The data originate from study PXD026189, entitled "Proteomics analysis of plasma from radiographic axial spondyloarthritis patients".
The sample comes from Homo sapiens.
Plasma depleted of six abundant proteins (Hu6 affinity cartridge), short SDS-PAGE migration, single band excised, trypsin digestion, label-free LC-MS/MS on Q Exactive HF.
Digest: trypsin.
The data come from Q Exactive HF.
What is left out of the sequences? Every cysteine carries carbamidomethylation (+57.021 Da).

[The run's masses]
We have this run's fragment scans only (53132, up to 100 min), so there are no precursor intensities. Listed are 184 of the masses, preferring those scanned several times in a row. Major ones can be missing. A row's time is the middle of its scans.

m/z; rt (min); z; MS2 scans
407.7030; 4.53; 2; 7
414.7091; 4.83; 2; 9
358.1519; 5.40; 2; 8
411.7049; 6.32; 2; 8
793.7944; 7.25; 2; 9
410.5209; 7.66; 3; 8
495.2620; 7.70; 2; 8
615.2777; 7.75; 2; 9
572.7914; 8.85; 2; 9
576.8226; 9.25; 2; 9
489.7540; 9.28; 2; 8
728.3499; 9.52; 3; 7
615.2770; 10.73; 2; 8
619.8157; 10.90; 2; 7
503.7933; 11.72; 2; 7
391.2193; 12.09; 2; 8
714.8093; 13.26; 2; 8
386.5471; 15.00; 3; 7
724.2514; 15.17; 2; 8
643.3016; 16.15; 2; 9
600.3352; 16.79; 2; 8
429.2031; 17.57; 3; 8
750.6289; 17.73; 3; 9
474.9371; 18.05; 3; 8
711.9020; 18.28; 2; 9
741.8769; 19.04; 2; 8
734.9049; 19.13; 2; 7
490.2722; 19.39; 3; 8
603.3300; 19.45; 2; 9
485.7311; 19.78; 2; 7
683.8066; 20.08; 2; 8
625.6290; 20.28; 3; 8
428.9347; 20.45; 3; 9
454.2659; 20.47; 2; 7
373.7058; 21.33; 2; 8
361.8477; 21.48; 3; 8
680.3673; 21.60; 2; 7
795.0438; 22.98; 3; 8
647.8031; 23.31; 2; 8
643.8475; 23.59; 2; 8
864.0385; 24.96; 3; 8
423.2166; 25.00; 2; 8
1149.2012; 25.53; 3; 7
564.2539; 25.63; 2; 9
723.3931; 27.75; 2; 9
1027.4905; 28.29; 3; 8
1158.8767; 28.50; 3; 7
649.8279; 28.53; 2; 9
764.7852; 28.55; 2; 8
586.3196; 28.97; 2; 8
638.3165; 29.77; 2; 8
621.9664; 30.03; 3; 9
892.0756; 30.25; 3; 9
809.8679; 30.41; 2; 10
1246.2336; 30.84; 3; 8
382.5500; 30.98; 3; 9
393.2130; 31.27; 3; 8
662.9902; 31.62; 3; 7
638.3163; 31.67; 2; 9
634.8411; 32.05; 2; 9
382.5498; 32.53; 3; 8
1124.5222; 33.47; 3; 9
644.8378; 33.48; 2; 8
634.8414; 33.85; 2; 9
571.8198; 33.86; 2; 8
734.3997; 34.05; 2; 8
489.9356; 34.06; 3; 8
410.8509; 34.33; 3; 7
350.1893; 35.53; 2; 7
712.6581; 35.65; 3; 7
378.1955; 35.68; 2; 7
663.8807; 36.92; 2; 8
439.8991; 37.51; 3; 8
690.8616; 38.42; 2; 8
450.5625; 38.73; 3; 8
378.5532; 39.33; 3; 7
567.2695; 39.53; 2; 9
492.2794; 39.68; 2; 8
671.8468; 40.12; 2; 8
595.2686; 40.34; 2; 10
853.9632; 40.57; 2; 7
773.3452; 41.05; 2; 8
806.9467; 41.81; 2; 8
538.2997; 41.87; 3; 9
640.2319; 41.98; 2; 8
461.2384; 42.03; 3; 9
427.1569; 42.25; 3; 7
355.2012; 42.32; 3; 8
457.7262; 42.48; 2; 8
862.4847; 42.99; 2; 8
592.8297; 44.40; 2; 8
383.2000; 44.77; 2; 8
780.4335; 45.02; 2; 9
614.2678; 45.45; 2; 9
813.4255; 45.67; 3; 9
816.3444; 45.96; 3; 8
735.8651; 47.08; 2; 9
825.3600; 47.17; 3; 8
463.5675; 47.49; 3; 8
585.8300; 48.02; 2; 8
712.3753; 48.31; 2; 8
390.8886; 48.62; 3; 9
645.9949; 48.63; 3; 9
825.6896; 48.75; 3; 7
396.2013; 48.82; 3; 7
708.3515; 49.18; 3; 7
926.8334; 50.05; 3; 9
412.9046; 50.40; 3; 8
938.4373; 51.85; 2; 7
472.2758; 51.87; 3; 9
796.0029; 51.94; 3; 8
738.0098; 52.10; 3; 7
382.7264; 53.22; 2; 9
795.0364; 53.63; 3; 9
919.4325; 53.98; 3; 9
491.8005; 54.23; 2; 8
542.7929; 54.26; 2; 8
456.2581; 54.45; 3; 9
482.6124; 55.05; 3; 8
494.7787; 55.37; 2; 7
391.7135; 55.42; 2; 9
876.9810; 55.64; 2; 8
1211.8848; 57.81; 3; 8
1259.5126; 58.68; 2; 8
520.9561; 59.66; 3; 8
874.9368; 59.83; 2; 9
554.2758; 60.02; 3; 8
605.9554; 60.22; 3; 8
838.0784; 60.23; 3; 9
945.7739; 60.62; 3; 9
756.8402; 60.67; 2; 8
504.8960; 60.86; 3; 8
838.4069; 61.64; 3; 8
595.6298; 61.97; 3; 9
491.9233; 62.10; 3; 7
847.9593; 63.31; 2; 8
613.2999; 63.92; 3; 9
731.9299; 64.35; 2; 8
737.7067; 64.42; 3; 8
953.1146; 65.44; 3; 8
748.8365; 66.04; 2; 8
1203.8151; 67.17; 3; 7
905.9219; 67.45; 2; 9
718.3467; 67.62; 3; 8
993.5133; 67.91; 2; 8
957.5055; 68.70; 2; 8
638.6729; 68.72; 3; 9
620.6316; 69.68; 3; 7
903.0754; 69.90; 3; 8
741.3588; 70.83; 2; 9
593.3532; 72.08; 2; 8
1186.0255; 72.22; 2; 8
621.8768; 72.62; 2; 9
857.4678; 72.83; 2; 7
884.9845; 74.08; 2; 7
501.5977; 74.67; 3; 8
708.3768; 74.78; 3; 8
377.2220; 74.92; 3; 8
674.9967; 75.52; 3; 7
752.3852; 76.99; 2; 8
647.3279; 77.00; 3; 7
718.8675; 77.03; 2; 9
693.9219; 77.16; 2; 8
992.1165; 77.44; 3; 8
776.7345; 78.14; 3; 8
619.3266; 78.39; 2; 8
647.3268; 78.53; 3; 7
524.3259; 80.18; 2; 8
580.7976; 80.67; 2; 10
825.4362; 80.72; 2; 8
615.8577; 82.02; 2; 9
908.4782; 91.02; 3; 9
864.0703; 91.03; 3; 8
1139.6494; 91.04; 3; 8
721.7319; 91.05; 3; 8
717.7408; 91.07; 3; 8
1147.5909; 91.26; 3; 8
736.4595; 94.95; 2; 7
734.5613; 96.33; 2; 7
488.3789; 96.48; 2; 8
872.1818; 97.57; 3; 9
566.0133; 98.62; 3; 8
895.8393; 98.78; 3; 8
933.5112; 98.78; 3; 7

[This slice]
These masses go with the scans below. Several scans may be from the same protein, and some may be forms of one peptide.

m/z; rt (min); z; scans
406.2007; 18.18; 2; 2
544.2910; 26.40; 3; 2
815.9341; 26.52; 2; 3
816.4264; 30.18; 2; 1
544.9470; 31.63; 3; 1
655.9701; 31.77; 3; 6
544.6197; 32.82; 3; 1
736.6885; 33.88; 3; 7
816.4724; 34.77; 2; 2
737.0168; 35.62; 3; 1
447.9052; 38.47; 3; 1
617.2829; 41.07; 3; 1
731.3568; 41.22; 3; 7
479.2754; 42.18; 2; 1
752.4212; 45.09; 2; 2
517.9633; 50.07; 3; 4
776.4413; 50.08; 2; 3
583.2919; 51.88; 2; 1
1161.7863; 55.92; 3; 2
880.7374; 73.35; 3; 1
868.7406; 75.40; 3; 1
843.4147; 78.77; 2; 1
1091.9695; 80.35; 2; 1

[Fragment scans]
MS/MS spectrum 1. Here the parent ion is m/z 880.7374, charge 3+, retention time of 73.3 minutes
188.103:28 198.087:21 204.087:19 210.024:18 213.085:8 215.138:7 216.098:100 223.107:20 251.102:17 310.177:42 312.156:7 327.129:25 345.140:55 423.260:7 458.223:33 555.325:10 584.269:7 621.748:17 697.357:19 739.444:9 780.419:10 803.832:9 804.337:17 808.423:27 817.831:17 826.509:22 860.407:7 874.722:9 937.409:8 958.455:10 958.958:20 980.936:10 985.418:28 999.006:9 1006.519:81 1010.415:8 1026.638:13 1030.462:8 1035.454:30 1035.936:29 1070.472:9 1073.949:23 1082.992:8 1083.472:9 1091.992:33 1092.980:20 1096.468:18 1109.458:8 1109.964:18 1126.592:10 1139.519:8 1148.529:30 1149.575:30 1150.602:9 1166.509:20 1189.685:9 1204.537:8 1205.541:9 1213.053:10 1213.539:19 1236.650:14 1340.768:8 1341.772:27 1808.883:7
Peptide matches: {"NTEILTGSWSDQTYPEGTQAIYK with a potassium ion in place of a proton (+37.956 Da) (unlocalised)": "40%"}
From: Complement factor H (CFH, P08603), if the peptide is right
Fragment annotation: a2 at 188.103, b2-H2O at 198.087, int. LT at 215.138, b2 at 216.098, y2 at 310.177, b3-H2O at 327.129, b3 at 345.140, y3 at 423.260, b4 at 458.223, int. PEGTQA at 584.269, y7 at 780.419, p-H2O+++ at 874.722, y9 at 1006.519, y18++ at 1035.454, y19-H2O++ at 1082.992, y19-NH3++ at 1083.472, y19++ at 1091.992, y20-H2O++ at 1139.519, y20++ at 1148.529, y21-NH3++ at 1204.537, y21++ at 1213.053

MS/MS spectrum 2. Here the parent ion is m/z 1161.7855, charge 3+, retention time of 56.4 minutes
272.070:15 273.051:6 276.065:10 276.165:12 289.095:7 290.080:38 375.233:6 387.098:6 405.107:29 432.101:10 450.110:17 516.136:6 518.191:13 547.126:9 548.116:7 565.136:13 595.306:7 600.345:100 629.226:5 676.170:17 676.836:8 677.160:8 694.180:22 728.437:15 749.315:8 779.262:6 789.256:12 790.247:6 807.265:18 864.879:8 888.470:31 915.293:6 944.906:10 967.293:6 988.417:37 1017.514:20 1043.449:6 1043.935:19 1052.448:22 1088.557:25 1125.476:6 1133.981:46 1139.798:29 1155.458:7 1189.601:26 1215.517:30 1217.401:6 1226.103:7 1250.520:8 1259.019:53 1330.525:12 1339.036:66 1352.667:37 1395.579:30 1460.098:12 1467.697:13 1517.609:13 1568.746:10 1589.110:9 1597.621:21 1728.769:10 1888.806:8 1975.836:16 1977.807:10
Peptide matches: {"CQ[+0.9840]CDELCSYYQSCCTDYTAECKPQVTR": "99%"}
From: Vitronectin (VTN, P04004)
Fragment annotation: b2-H2O at 272.070, b2-NH3 at 273.051, int. CD at 276.065, y2 at 276.165, b2 at 290.080, y3 at 375.233, int. Q[+0.9840]CD at 405.107, b3-H2O at 432.101, b3 at 450.110, int. CDEL at 518.191, b4-H2O at 547.126, b4-NH3 at 548.116, b4 at 565.136, y10++ at 595.306, y5 at 600.345, b5-H2O at 676.170, y11++ at 676.836, b5-NH3 at 677.160, b5 at 694.180, y6 at 728.437, b6-H2O at 789.256, b6-NH3 at 790.247, b6 at 807.265, y14++ at 864.879, y7 at 888.470, y15++ at 944.906, b7 at 967.293, y16++ at 988.417, y8 at 1017.514, y17-H2O++ at 1043.449, y17-NH3++ at 1043.935, y17++ at 1052.448, y9 at 1088.557, y18-NH3++ at 1125.476, y18++ at 1133.981, y10 at 1189.601, y19++ at 1215.517, b9 at 1217.401, y20-NH3++ at 1250.520, y20++ at 1259.019, y21-NH3++ at 1330.525, y21++ at 1339.036, y11 at 1352.667, y22++ at 1395.579, y23++ at 1460.098, y12 at 1467.697, y24++ at 1517.609, y13 at 1568.746, y25-NH3++ at 1589.110, y25++ at 1597.621, y14 at 1728.769, y15 at 1888.806, y16 at 1975.836

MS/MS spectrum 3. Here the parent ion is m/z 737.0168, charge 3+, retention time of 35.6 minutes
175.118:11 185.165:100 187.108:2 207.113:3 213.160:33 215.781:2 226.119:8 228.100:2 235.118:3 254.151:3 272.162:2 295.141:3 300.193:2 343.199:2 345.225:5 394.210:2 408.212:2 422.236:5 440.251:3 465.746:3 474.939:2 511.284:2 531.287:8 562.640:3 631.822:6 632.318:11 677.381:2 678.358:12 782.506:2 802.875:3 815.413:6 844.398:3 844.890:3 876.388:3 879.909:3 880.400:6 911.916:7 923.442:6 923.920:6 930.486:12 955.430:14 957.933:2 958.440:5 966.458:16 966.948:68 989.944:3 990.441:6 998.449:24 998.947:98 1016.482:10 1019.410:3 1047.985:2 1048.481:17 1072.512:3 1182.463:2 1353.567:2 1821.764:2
Peptide matches: {"IVSSAM[+15.9949]EPDREYHFGQ[+0.9840]AVR": "95%"}
From: Complement factor H (CFH, P08603)
Fragment annotation: y1 at 175.118, a2 at 185.165, int. VS at 187.108, b2 at 213.160, b3 at 300.193, y3 at 345.225, y7++ at 408.212, b5-H2O at 440.251, y5 at 531.287, y10++ at 632.318, y6 at 678.358, y13++ at 802.875, y7 at 815.413, y14-CH4SO++ at 844.398, y14++ at 876.388, y15-CH4SO++ at 879.909, y15++ at 911.916, b16-H2O++ at 923.920, y16++ at 955.430, y17-CH4SO++ at 966.948, y17-H2O++ at 989.944, y17-NH3++ at 990.441, y17++ at 998.947, y18-CH4SO++ at 1016.482, y18++ at 1048.481

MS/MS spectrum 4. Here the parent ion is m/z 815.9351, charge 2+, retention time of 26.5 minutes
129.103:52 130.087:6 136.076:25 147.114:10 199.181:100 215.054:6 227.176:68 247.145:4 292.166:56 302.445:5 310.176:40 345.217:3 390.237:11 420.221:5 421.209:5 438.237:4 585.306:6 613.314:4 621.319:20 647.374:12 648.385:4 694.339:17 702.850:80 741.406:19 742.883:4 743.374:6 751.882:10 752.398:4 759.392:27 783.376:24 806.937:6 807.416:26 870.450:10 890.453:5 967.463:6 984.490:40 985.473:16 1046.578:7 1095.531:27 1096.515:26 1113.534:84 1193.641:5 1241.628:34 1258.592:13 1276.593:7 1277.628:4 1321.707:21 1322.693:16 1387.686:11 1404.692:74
Peptide matches: {"IIYKENERFQYK": "99%"}
From: Complement factor H (CFH, P08603)
Fragment annotation: y1-H2O at 129.103, y1-NH3 at 130.087, imm(Y) at 136.076, y1 at 147.114, a2 at 199.181, b2 at 227.176, y2-H2O at 292.166, y2 at 310.176, b3 at 390.237, y3-NH3 at 421.209, y3 at 438.237, y4 at 585.306, y9++ at 621.319, b5 at 647.374, y10-NH3++ at 694.339, y10++ at 702.850, y5 at 741.406, b11++ at 742.883, y11++ at 759.392, p-H2O++ at 806.937, p-NH3++ at 807.416, y6 at 870.450, b7 at 890.453, y7-NH3 at 967.463, y7 at 984.490, y8-H2O at 1095.531, y8-NH3 at 1096.515, y8 at 1113.534, b9 at 1193.641, y9 at 1241.628, b10 at 1321.707, y10 at 1404.692

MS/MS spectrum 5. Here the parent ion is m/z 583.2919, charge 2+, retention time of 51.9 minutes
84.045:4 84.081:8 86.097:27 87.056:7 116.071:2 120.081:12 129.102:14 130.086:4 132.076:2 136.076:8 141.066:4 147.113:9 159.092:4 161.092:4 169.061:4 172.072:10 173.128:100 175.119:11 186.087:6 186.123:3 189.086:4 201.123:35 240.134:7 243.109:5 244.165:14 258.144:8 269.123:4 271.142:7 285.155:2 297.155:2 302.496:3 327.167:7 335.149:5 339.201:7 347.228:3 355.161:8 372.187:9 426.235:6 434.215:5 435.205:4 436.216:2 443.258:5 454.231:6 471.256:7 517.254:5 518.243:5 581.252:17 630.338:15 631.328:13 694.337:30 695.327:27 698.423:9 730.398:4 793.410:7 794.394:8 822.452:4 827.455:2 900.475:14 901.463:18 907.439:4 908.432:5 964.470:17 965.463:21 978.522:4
Peptide matches: {"SLGN[+0.9840]VIM[+15.9949]VCR": "60%", "SLGNVIM[+15.9949]VCR as its M+1 isotope": "25%"}
From: Complement factor H (CFH, P08603)
Fragment annotation, taking the likeliest candidate: imm(L/I) at 86.097, a2 at 173.128, y1 at 175.119, b2 at 201.123, b3-H2O at 240.134, b3 at 258.144, y2 at 335.149, b4-H2O at 355.161, y3 at 434.215, b5-H2O at 454.231, y4-CH4SO at 517.254, y4 at 581.252, y5-CH4SO at 630.338, y5 at 694.337, y6 at 793.410, y7 at 908.432

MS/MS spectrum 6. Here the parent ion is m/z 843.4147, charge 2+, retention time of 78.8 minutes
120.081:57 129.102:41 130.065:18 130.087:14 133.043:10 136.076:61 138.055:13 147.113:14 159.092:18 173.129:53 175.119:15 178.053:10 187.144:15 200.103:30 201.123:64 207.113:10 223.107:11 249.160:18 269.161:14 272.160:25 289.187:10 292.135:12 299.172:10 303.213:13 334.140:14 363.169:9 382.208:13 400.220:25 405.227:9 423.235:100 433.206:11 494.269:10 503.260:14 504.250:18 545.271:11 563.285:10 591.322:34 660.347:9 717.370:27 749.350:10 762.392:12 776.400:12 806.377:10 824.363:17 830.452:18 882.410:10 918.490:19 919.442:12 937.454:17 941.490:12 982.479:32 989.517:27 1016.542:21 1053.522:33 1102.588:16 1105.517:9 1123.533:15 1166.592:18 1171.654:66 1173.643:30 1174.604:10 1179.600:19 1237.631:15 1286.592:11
Peptide matches: {"SIAQYWLGCP[+15.9949]APGHL": "30%"}
From: Vitronectin (VTN, P04004), if the peptide is right
Fragment annotation: imm(C(cam)) at 133.043, imm(Y) at 136.076, imm(W) at 159.092, a2 at 173.129, b2 at 201.123, y2 at 269.161, b3 at 272.160, b4-H2O at 382.208, b4 at 400.220, y4-H2O at 405.227, y4 at 423.235, y5 at 494.269, b5-H2O at 545.271, b5 at 563.285, b6 at 749.350, y8 at 824.363, y9 at 937.454, y10 at 1123.533, y11 at 1286.592

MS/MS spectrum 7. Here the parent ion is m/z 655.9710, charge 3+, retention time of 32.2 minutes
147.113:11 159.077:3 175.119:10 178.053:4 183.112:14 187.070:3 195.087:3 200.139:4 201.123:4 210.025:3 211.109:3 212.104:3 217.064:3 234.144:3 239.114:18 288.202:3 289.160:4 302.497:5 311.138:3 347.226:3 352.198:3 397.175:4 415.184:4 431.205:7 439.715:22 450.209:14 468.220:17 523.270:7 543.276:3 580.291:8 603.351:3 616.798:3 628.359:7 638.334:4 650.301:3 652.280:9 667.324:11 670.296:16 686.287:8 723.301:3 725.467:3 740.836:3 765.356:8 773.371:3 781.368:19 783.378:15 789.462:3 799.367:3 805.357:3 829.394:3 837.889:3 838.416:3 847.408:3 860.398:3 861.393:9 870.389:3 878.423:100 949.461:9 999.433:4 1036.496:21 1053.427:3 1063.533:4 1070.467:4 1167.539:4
Peptide matches: {"HTASAW[+31.9898]LMSAPNSGPHNR": "90%"}
From: N-acetylmuramoyl-L-alanine amidase (PGLYRP2, Q96PD5)
Fragment annotation: int. AS at 159.077, y1 at 175.119, int. PN at 212.104, b2 at 239.114, y2 at 289.160, y8-NH3++ at 431.205, y8++ at 439.715, b5-H2O at 450.209, b5 at 468.220, y4 at 523.270, y5 at 580.291, b12++ at 650.301, y6 at 667.324, b6 at 686.287, y13-H2O++ at 740.836, y7 at 781.368, b7 at 799.367, y8-H2O at 860.398, y8-NH3 at 861.393, y8 at 878.423, y9 at 949.461, b9-H2O at 999.433, y10 at 1036.496, b10-H2O at 1070.467, y11 at 1167.539

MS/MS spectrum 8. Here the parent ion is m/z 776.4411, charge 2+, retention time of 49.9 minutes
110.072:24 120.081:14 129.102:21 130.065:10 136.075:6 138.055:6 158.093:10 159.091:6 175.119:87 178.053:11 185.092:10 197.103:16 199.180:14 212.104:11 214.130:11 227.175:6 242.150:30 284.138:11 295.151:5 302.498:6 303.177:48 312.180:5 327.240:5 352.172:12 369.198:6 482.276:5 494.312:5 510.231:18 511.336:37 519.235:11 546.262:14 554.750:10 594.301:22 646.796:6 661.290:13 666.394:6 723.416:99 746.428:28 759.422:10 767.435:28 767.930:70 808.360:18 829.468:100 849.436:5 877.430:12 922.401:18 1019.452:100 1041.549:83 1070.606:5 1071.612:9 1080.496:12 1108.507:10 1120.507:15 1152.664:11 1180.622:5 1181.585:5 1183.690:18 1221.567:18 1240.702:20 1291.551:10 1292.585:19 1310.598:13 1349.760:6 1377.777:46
Peptide matches: {"AGLLRPDYALLGHR": "99%"}
From: N-acetylmuramoyl-L-alanine amidase (PGLYRP2, Q96PD5)
Fragment annotation: imm(H) at 110.072, imm(Y) at 136.075, y1-NH3 at 158.093, y1 at 175.119, int. LL-CO at 199.180, int. LL at 227.175, b3 at 242.150, y2-NH3 at 295.151, y2 at 312.180, y3-NH3 at 352.172, y3 at 369.198, y4 at 482.276, b5-NH3 at 494.312, b5 at 511.336, y6 at 666.394, b7 at 723.416, p-H2O++ at 767.435, p-NH3++ at 767.930, y7 at 829.468, y9 at 1041.549, b10 at 1070.606, y10-NH3 at 1180.622, b11 at 1183.690, b12 at 1240.702, b13 at 1377.777

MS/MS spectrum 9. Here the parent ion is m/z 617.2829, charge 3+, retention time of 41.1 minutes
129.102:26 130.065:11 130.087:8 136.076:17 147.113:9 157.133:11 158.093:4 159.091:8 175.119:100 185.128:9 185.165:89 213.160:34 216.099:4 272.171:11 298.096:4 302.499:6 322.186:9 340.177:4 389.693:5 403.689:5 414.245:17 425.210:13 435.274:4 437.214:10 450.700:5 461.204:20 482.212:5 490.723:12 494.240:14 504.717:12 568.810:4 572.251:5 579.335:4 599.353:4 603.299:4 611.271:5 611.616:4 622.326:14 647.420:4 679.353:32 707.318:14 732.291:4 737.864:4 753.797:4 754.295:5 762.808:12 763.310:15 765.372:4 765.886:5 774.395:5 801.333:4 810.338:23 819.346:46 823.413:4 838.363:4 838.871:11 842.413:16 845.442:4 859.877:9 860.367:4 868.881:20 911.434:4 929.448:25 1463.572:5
Peptide matches: {"IVLGQEQDSYGGKFDR plus a calcium ion in place of two protons (+37.947 Da), site not determined": "90%"}
From: Serum amyloid P-component (APCS, P02743)
Fragment annotation: imm(Y) at 136.076, y1-NH3 at 158.093, y1 at 175.119, a2 at 185.165, b2 at 213.160, y6++ at 340.177, y3 at 437.214, y5 at 622.326, y6 at 679.353, b13++ at 707.318, y13-H2O++ at 753.797, y13-NH3++ at 754.295, y13++ at 762.808, y13++ iso1 at 763.310, y14-H2O++ at 810.338, y14++ at 819.346, b15++ at 838.363, y7 at 842.413, y15-H2O++ at 859.877, y15-NH3++ at 860.367, y15++ at 868.881, y8-H2O at 911.434, y8 at 929.448

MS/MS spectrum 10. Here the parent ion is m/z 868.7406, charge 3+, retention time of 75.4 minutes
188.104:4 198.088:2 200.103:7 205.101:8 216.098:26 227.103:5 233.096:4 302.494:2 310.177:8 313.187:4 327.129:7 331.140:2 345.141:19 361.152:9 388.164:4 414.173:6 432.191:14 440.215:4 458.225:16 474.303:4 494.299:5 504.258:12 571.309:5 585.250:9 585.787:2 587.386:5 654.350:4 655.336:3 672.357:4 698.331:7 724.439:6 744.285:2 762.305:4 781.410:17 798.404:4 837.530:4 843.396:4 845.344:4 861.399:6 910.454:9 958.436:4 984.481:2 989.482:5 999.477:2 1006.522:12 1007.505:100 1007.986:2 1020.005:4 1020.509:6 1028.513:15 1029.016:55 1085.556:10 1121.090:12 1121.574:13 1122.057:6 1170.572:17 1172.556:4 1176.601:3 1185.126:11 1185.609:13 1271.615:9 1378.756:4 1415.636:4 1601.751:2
Peptide matches: {"NTEILTGSWSDQTYPEGTQ[+0.9840]AIYK as its M+1 isotope": "85%"}
From: Complement factor H (CFH, P08603)
Fragment annotation: a2 at 188.104, b2-H2O at 198.088, b2 at 216.098, int. PE at 227.103, y2 at 310.177, b3-H2O at 327.129, int. GSW at 331.140, b3 at 345.141, int. SWS at 361.152, int. TGSW at 432.191, b4-H2O at 440.215, b4 at 458.225, y4 at 494.299, y9++ at 504.258, b5 at 571.309, int. PEGTQ[+0.9840]A at 585.250, y10++ at 585.787, b6-H2O at 654.350, b6-NH3 at 655.336, b6 at 672.357, y7 at 781.410, b8-H2O at 798.404, y8 at 910.454, b9-H2O at 984.481, y9 at 1007.505, y10 at 1170.572, y11 at 1271.615, b13-H2O at 1415.636

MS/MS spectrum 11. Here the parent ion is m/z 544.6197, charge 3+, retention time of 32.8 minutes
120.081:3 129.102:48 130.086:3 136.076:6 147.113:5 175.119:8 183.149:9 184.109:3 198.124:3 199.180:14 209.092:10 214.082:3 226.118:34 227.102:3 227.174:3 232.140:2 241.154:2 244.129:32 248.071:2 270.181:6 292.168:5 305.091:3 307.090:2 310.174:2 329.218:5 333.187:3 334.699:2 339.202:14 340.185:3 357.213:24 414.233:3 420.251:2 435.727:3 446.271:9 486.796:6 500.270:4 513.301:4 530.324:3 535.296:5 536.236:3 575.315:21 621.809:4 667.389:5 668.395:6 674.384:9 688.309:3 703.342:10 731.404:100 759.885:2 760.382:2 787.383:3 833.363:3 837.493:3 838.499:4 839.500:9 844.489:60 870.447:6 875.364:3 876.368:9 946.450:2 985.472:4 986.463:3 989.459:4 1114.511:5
Compared with scan 4, the neutral mass is about 0.98 Da heavier. The peaks in common include that scan's b2, y1, y2 and y6. Shifted by that mass, divided by the ion's charge: that scan's y7 to 985.472, y8 to 1114.511, y9++ to 621.809, y10++ to 703.342, y11++ to 759.885.
Peptide matches: {"IIYKEN[+0.9840]ERFQYK": "90%"}
From: Complement factor H (CFH, P08603)
Fragment annotation: imm(F) at 120.081, y1-H2O at 129.102, y1-NH3 at 130.086, imm(Y) at 136.076, y1 at 147.113, a2 at 199.180, b2 at 227.174, y2-H2O at 292.168, y2 at 310.174, y6++ at 435.727, y9++ at 621.809, y10++ at 703.342, y11++ at 759.885, y11++ iso1 at 760.382, y6 at 870.447, y7 at 985.472, y8 at 1114.511

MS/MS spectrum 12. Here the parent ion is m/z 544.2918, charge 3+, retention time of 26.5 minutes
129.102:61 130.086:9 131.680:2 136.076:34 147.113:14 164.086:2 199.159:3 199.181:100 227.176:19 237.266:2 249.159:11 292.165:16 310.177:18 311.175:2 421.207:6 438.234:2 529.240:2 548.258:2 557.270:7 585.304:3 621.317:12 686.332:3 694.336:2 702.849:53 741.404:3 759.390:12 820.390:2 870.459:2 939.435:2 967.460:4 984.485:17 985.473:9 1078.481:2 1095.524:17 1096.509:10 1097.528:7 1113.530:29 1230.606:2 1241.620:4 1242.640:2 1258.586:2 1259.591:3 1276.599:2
Same neutral mass as scan 4, in a different charge state and at about the same time. Shared peaks include scan 4's y4, y5, y7, y8, y9, y9++, y10++ and y11++.
Peptide matches: {"IIYKENERFQYK": "99%"}
From: Complement factor H (CFH, P08603)
Fragment annotation: y1-H2O at 129.102, y1-NH3 at 130.086, imm(Y) at 136.076, y1 at 147.113, a2 at 199.181, b2 at 227.176, y2-H2O at 292.165, y2 at 310.177, y3-NH3 at 421.207, y3 at 438.234, int. ENER at 529.240, y8-H2O++ at 548.258, y8++ at 557.270, y4 at 585.304, y9++ at 621.317, y10-NH3++ at 694.336, y10++ at 702.849, y5 at 741.404, y11++ at 759.390, y7-NH3 at 967.460, y7 at 984.485, y8-H2O at 1095.524, y8-NH3 at 1096.509, y8 at 1113.530, y9 at 1241.620

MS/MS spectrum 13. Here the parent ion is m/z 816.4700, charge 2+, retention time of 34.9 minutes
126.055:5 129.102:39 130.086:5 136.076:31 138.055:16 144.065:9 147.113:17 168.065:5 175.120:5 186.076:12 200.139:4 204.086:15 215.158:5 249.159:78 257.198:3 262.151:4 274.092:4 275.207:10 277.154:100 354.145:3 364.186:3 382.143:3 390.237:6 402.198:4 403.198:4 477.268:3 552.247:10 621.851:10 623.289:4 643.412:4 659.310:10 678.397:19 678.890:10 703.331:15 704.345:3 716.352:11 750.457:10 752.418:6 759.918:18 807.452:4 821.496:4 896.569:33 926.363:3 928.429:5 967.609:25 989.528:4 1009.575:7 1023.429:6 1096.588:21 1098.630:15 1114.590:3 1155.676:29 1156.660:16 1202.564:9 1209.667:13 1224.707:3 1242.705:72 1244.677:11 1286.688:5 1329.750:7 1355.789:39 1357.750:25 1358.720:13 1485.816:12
Peptide matches: {"IYISGMAPRPSLAKK": "99%"}
From: Vitronectin (VTN, P04004)
Fragment annotation: y1-H2O at 129.102, y1-NH3 at 130.086, imm(Y) at 136.076, y1 at 147.113, int. AK at 200.139, a2 at 249.159, y2-H2O at 257.198, y2 at 275.207, b2 at 277.154, int. YIS at 364.186, b3 at 390.237, b4 at 477.268, y12++ at 621.851, y6 at 643.412, y13++ at 678.397, y14++ at 759.918, p-H2O++ at 807.452, y8 at 896.569, y9 at 967.609, b9 at 989.528, y10 at 1098.630, y11 at 1155.676, y12-H2O at 1224.707, y12 at 1242.705, b12 at 1286.688, y13 at 1355.789, b13 at 1357.750, b14 at 1485.816

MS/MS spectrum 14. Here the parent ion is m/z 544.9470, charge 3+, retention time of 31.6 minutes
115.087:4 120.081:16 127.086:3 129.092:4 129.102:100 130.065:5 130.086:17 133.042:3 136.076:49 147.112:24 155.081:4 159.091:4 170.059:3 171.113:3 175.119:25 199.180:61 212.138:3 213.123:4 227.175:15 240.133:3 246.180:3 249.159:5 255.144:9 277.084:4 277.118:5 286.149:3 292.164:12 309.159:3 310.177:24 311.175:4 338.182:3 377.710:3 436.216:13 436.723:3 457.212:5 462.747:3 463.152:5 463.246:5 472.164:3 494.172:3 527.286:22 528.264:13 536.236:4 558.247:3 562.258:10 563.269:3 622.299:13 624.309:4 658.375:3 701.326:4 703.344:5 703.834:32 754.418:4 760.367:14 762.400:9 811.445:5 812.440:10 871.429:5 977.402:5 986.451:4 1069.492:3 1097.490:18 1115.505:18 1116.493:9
Against scan 11, this peptide measures about 0.98 Da heavier. Recurring here: that scan's b2, y1 and y2. Shifted by that mass, divided by the ion's charge: that scan's y6 to 871.429, y6++ to 436.216, y7 to 986.451, y8 to 1115.505, y9++ to 622.299.
Peptide matches: {"IIYKEN[+0.9840]ERFQ[+0.9840]YK": "99%"}
From: Complement factor H (CFH, P08603)
Fragment annotation: imm(F) at 120.081, y1-H2O at 129.102, y1-NH3 at 130.086, imm(Y) at 136.076, y1 at 147.112, a2 at 199.180, b2 at 227.175, int. FQ[+0.9840] at 277.118, int. ER at 286.149, y2-H2O at 292.164, y2 at 310.177, y6++ at 436.216, int. YKEN[+0.9840] at 536.236, y8++ at 558.247, int. ERFQ[+0.9840] at 562.258, y9++ at 622.299, y10++ at 703.834, y11++ at 760.367, b6 at 762.400, y6 at 871.429, y7 at 986.451, y8-H2O at 1097.490, y8 at 1115.505

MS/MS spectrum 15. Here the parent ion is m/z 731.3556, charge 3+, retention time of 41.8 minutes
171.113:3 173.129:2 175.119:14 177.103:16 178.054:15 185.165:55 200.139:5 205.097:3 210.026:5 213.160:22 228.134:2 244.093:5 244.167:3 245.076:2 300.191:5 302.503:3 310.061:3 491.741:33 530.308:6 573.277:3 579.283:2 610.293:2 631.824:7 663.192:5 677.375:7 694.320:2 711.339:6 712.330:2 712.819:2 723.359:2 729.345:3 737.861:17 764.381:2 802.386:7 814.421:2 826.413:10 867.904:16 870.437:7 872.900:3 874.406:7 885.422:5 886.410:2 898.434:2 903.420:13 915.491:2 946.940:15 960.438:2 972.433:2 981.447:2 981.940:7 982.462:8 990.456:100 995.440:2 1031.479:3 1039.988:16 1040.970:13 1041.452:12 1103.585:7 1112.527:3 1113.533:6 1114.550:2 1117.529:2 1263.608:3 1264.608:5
Relative to scan 3, the neutral mass is about 16.98 Da lighter. Shared peaks include scan 3's b2, b3 and y1. Moved by the same mass, divided by the ion's charge: scan 3's y14++ to 867.904, y15++ to 903.420, y16++ to 946.940, y17++ to 990.456, y18++ to 1039.988.
Peptide matches: {"IVSSAMEPDREYHFGQAVR": "99%"}
From: Complement factor H (CFH, P08603)
Fragment annotation: int. AV at 171.113, y1 at 175.119, int. FG-CO at 177.103, a2 at 185.165, int. FG at 205.097, b2 at 213.160, b3 at 300.191, y5 at 530.308, y10++ at 631.824, y6 at 677.375, y12-NH3++ at 729.345, y12++ at 737.861, y13++ at 802.386, y14++ at 867.904, y15++ at 903.420, y16++ at 946.940, y17-H2O++ at 981.447, y17-NH3++ at 981.940, y17++ at 990.456, y18-NH3++ at 1031.479, y18++ at 1039.988

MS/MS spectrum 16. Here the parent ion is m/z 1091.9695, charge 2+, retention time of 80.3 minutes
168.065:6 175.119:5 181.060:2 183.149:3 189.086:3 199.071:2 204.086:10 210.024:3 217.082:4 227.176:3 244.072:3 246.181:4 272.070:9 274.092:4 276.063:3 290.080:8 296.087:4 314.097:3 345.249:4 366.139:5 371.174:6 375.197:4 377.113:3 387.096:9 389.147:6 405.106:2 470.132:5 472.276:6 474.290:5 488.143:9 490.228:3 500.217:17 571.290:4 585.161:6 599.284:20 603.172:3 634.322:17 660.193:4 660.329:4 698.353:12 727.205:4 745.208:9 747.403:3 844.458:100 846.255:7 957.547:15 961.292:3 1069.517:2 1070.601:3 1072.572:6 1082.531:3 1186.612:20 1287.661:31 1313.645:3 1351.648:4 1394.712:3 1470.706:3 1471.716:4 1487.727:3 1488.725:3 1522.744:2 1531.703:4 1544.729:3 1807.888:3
Peptide matches: {"ECDTDGW[+31.9898]TNDIPICEVVK": "90%"}
From: Complement factor H (CFH, P08603)
Fragment annotation: int. DT-CO at 189.086, int. DT-H2O at 199.071, int. DT at 217.082, y2 at 246.181, b2-H2O at 272.070, int. CD at 276.063, b2 at 290.080, y3 at 345.249, int. PIC at 371.174, a3 at 377.113, b3-H2O at 387.096, int. CEV at 389.147, b3 at 405.106, y4 at 474.290, b4-H2O at 488.143, int. PICE at 500.217, int. PICEV at 599.284, b5-H2O at 603.172, y5 at 634.322, b6-H2O at 660.193, int. PICEVV at 698.353, y6 at 747.403, y7 at 844.458, y8 at 957.547, y9 at 1072.572, y10 at 1186.612, y11 at 1287.661, y12-H2O at 1487.727, y12-H2O iso1 at 1488.725, y13-H2O at 1544.729

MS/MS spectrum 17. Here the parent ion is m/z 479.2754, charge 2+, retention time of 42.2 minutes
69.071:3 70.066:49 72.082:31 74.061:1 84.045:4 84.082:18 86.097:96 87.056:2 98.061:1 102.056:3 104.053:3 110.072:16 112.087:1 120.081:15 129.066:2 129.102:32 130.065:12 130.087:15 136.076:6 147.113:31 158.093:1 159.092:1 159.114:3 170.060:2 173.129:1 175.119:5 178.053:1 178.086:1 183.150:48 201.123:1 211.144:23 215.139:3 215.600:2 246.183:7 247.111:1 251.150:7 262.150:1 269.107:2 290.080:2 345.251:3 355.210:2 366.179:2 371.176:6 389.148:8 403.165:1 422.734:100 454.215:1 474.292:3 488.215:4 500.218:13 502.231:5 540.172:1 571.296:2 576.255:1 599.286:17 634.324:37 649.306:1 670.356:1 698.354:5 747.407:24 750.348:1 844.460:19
Compared with scan 16, this peptide measures about 1225.39 Da lighter. The peaks in common include that scan's y2, y3, y4, y5, y6 and y7.
Peptide matches: {"IPICEVVK": "99%"}
From: Complement factor H (CFH, P08603)
Fragment annotation: imm(P) at 70.066, imm(V) at 72.082, imm(E-H2O) at 84.045, imm(K-NH3) at 84.082, imm(L/I) at 86.097, imm(E) at 102.056, y1-H2O at 129.102, y1-NH3 at 130.087, y1 at 147.113, a2 at 183.150, b2 at 211.144, y2 at 246.183, int. CE at 290.080, y3 at 345.251, int. PIC at 371.176, int. CEV at 389.148, int. ICE at 403.165, y7++ at 422.734, y4 at 474.292, int. CEVV at 488.215, int. PICE at 500.218, int. ICEV at 502.231, int. PICEV at 599.286, y5 at 634.324, int. PICEVV at 698.354, y6 at 747.407, y7 at 844.460

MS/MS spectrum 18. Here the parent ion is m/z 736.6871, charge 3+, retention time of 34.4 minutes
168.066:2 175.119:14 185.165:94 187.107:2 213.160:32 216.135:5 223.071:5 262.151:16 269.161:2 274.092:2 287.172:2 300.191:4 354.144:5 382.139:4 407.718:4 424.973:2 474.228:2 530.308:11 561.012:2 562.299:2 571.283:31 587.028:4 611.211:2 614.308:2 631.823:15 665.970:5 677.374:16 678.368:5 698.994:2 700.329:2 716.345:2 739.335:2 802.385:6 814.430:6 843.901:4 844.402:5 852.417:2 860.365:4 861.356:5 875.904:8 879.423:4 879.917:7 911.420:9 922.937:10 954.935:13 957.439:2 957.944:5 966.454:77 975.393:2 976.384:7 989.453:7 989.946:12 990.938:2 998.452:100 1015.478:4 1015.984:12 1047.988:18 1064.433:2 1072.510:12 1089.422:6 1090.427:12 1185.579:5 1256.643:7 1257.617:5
Relative to scan 3, this peptide measures about 0.99 Da lighter. Shared peaks include that scan's b2, b3 and y1. Moved by the same mass, divided by the ion's charge: scan 3's y5 to 530.308, y6 to 677.374, y7 to 814.430, y7++ to 407.718, y10++ to 631.823.
Peptide matches: {"IVSSAM[+15.9949]EPDREYHFGQAVR": "99%"}
From: Complement factor H (CFH, P08603)
Fragment annotation: y1 at 175.119, a2 at 185.165, int. VS at 187.107, b2 at 213.160, b3 at 300.191, y7++ at 407.718, y5 at 530.308, y10++ at 631.823, y17+++ at 665.970, y6 at 677.374, y18+++ at 698.994, y13++ at 802.385, y7 at 814.430, y14-CH4SO++ at 843.901, y14-CH4SO++ iso1 at 844.402, y14++ at 875.904, y15-CH4SO++ at 879.423, y15++ at 911.420, y16-CH4SO++ at 922.937, y16++ at 954.935, y17-CH4SO++ at 966.454, y17-H2O++ at 989.453, y17-NH3++ at 989.946, y17++ at 998.452, y18-CH4SO++ at 1015.984, y18++ at 1047.988

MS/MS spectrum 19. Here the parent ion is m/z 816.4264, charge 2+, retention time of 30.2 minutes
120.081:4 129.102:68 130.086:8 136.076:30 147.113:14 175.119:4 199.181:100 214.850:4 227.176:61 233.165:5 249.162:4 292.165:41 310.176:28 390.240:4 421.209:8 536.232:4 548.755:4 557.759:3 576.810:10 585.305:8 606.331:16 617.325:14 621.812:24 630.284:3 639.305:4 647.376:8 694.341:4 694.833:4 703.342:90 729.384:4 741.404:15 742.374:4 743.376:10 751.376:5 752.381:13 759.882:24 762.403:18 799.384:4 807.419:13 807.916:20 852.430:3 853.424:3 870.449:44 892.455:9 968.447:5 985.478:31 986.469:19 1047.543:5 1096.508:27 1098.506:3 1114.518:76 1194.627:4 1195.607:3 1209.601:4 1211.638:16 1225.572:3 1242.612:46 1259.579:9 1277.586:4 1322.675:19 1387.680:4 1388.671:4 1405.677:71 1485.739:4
Same neutral mass as scan 11, in a different charge state, but 3 min earlier. The peaks in common include scan 11's y1, y2, y6, y7, y8, y9++, y10++ and y11++.
Peptide matches: {"IIYKEN[+0.9840]ERFQYK": "99%"}
From: Complement factor H (CFH, P08603)
Fragment annotation: imm(F) at 120.081, y1-H2O at 129.102, y1-NH3 at 130.086, imm(Y) at 136.076, y1 at 147.113, a2 at 199.181, b2 at 227.176, y2-H2O at 292.165, y2 at 310.176, b3 at 390.240, y3-NH3 at 421.209, int. YKEN[+0.9840] at 536.232, y8-H2O++ at 548.755, y8++ at 557.759, y4 at 585.305, y9++ at 621.812, b5 at 647.376, y10-H2O++ at 694.341, y10-NH3++ at 694.833, y10++ at 703.342, y5 at 741.404, b11++ at 743.376, y11-NH3++ at 751.376, y11++ at 759.882, b6 at 762.403, p-H2O++ at 807.419, p-NH3++ at 807.916, y6-H2O at 852.430, y6-NH3 at 853.424, y6 at 870.449, y7-NH3 at 968.447, y7 at 985.478, b8 at 1047.543, y8-H2O at 1096.508, y8 at 1114.518, b9 at 1194.627, y9-NH3 at 1225.572, y9 at 1242.612, b10 at 1322.675, y10-H2O at 1387.680, y10 at 1405.677, b11 at 1485.739

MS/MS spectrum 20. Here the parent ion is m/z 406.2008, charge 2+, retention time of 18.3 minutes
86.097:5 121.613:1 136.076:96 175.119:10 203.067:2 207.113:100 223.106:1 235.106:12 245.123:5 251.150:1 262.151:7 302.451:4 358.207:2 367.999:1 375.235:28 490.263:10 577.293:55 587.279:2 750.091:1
Peptide matches: {"AYSDLSR": "99%"}
From: Serum amyloid P-component (APCS, P02743)
Fragment annotation: imm(L/I) at 86.097, imm(Y) at 136.076, y1 at 175.119, int. SD at 203.067, a2 at 207.113, b2 at 235.106, y2-NH3 at 245.123, y2 at 262.151, y3-NH3 at 358.207, y3 at 375.235, y4 at 490.263, y5 at 577.293

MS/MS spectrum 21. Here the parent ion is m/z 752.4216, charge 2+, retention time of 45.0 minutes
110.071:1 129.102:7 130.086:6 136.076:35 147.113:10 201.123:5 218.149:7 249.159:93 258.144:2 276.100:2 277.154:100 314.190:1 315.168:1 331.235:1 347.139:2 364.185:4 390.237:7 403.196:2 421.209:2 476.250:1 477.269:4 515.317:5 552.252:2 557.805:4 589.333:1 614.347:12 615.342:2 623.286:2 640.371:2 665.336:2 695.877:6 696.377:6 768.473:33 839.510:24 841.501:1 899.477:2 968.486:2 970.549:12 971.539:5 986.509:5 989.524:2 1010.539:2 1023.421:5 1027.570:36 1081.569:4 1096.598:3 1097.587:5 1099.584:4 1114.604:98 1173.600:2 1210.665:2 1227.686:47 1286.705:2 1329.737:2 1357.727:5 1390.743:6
Relative to scan 13, the neutral mass is about 128.10 Da lighter. Shared peaks include scan 13's b2, b3, b4, b9, b13 and y1. Moved by the same mass: scan 13's y6 to 515.317 (y5 here), y8 to 768.473 (y7 here), y9 to 839.510 (y8 here), y10 to 970.549 (y9 here), y11 to 1027.570 (y10 here).
Peptide matches: {"IYISGMAPRPSLAK": "99%"}
From: Vitronectin (VTN, P04004)
Fragment annotation: y1-H2O at 129.102, y1-NH3 at 130.086, imm(Y) at 136.076, y1 at 147.113, y2-NH3 at 201.123, y2 at 218.149, a2 at 249.159, int. ISG at 258.144, int. SGM at 276.100, b2 at 277.154, y3 at 331.235, int. SGMA at 347.139, int. YIS at 364.185, b3 at 390.237, int. YISG at 421.209, b4 at 477.269, y5 at 515.317, y11++ at 557.805, y12++ at 614.347, b6 at 665.336, y13++ at 695.877, y13++ iso1 at 696.377, y7 at 768.473, y8 at 839.510, y9 at 970.549, b9 at 989.524, y10-NH3 at 1010.539, y10 at 1027.570, y11-H2O at 1096.598, y11 at 1114.604, b11 at 1173.600, y12-NH3 at 1210.665, y12 at 1227.686, a13 at 1329.737, b13 at 1357.727, y13 at 1390.743

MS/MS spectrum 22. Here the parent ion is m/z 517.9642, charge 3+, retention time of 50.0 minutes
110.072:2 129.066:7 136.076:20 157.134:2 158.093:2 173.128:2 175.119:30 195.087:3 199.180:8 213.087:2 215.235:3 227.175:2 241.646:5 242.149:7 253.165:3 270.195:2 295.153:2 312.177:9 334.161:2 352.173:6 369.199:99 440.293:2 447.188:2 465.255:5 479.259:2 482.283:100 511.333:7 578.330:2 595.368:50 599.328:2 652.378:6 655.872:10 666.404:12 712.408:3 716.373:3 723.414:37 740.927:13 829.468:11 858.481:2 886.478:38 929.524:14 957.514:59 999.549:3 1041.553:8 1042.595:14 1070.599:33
Same neutral mass as scan 8, in a different charge state and at about the same time. Recurring here: that scan's b10, y1, y2, y3, y4, y6, y7 and y9.
Peptide matches: {"AGLLRPDYALLGHR": "99%"}
From: N-acetylmuramoyl-L-alanine amidase (PGLYRP2, Q96PD5)
Fragment annotation: imm(H) at 110.072, b2 at 129.066, imm(Y) at 136.076, y1-NH3 at 158.093, y1 at 175.119, int. GH at 195.087, int. LL-CO at 199.180, int. PD at 213.087, int. LL at 227.175, y4++ at 241.646, b3 at 242.149, y2-NH3 at 295.153, y2 at 312.177, y3-NH3 at 352.173, y3 at 369.199, int. PDYA at 447.188, y4-NH3 at 465.255, b9++ at 479.259, y4 at 482.283, b5 at 511.333, y5 at 595.368, y10++ at 599.328, y11++ at 655.872, y6 at 666.404, y12++ at 712.408, b7 at 723.414, y13++ at 740.927, y7 at 829.468, a8 at 858.481, b8 at 886.478, a9 at 929.524, b9 at 957.514, y9 at 1041.553, b10 at 1070.599

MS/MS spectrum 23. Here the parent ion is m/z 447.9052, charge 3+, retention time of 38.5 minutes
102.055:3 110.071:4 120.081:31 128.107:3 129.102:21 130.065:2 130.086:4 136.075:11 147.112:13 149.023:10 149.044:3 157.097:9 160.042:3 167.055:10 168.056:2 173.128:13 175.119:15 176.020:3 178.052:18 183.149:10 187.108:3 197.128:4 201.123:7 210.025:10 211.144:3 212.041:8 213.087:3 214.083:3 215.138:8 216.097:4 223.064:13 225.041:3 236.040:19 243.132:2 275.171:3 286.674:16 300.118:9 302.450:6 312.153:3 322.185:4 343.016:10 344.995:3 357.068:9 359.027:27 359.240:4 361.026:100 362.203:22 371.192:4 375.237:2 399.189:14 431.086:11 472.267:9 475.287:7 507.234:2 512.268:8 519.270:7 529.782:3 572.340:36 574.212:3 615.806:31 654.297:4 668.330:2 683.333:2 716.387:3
Peptide matches: {"SPDVINGSPISQK": "99%"}
From: Complement factor H (CFH, P08603)
Fragment annotation: y1-H2O at 129.102, y1-NH3 at 130.086, y1 at 147.112, a2 at 157.097, y2 at 275.171, y5++ at 286.674, b3 at 300.118, int. PDV at 312.153, y3 at 362.203, a4 at 371.192, b4 at 399.189, y9++ at 472.267, y4 at 475.287, b5 at 512.268, y5 at 572.340, b7 at 683.333, y7 at 716.387

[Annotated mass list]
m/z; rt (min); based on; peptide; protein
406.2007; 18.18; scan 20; AYSDLSR; APCS
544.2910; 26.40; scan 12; IIYKENERFQYK; CFH
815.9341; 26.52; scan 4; IIYKENERFQYK; CFH
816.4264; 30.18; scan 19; IIYKEN[+0.9840]ERFQYK; CFH
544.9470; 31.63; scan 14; IIYKEN[+0.9840]ERFQ[+0.9840]YK; CFH
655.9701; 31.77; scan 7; HTASAW[+31.9898]LMSAPNSGPHNR; PGLYRP2
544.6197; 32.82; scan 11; IIYKEN[+0.9840]ERFQYK; CFH
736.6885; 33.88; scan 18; IVSSAM[+15.9949]EPDREYHFGQAVR; CFH
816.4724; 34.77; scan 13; IYISGMAPRPSLAKK; VTN
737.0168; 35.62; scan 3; IVSSAM[+15.9949]EPDREYHFGQ[+0.9840]AVR; CFH
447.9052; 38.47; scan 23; SPDVINGSPISQK; CFH
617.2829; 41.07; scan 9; IVLGQEQDSYGGKFDR, carrying a calcium ion in place of two protons (+37.947 Da) at an undetermined site; APCS
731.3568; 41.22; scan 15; IVSSAMEPDREYHFGQAVR; CFH
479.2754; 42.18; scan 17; IPICEVVK; CFH
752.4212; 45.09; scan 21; IYISGMAPRPSLAK; VTN
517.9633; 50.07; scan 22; AGLLRPDYALLGHR; PGLYRP2
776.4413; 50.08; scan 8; AGLLRPDYALLGHR; PGLYRP2
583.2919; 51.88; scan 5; SLGN[+0.9840]VIM[+15.9949]VCR (modification uncertain); CFH
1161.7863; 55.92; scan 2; CQ[+0.9840]CDELCSYYQSCCTDYTAECKPQVTR; VTN
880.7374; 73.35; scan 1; NTEILTGSWSDQTYPEGTQAIYK with a potassium ion in place of a proton (+37.956 Da) (unlocalised) (only a guess); CFH, if the peptide is right
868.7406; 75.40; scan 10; NTEILTGSWSDQTYPEGTQ[+0.9840]AIYK as its M+1 isotope; CFH
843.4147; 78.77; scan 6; SIAQYWLGCP[+15.9949]APGHL (only a guess); VTN, if the peptide is right
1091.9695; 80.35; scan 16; ECDTDGW[+31.9898]TNDIPICEVVK; CFH

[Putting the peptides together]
- Scans 2, 13 and 21: 3 peptides of Vitronectin (VTN, P04004). These scans cover residues 38-64 and 354-368 of its 478 residues. Scan 6 may belong here too.
- Scans 3, 4, 5, 10, 11, 12, 14, 15, 16, 17, 18, 19 and 23: 7 peptides of Complement factor H (CFH, P08603). These scans cover residues 29-51, 58-67, 128-145, 157-175 and 212-236 of its 1231 residues. Scan 1 may belong here too.
- Scans 7, 8 and 22: 2 peptides of N-acetylmuramoyl-L-alanine amidase (PGLYRP2, Q96PD5). These scans cover residues 48-65 and 510-523 of its 576 residues.
- Scans 9 and 20: 2 peptides of Serum amyloid P-component (APCS, P02743). These scans cover residues 58-64 and 150-165 of its 223 residues.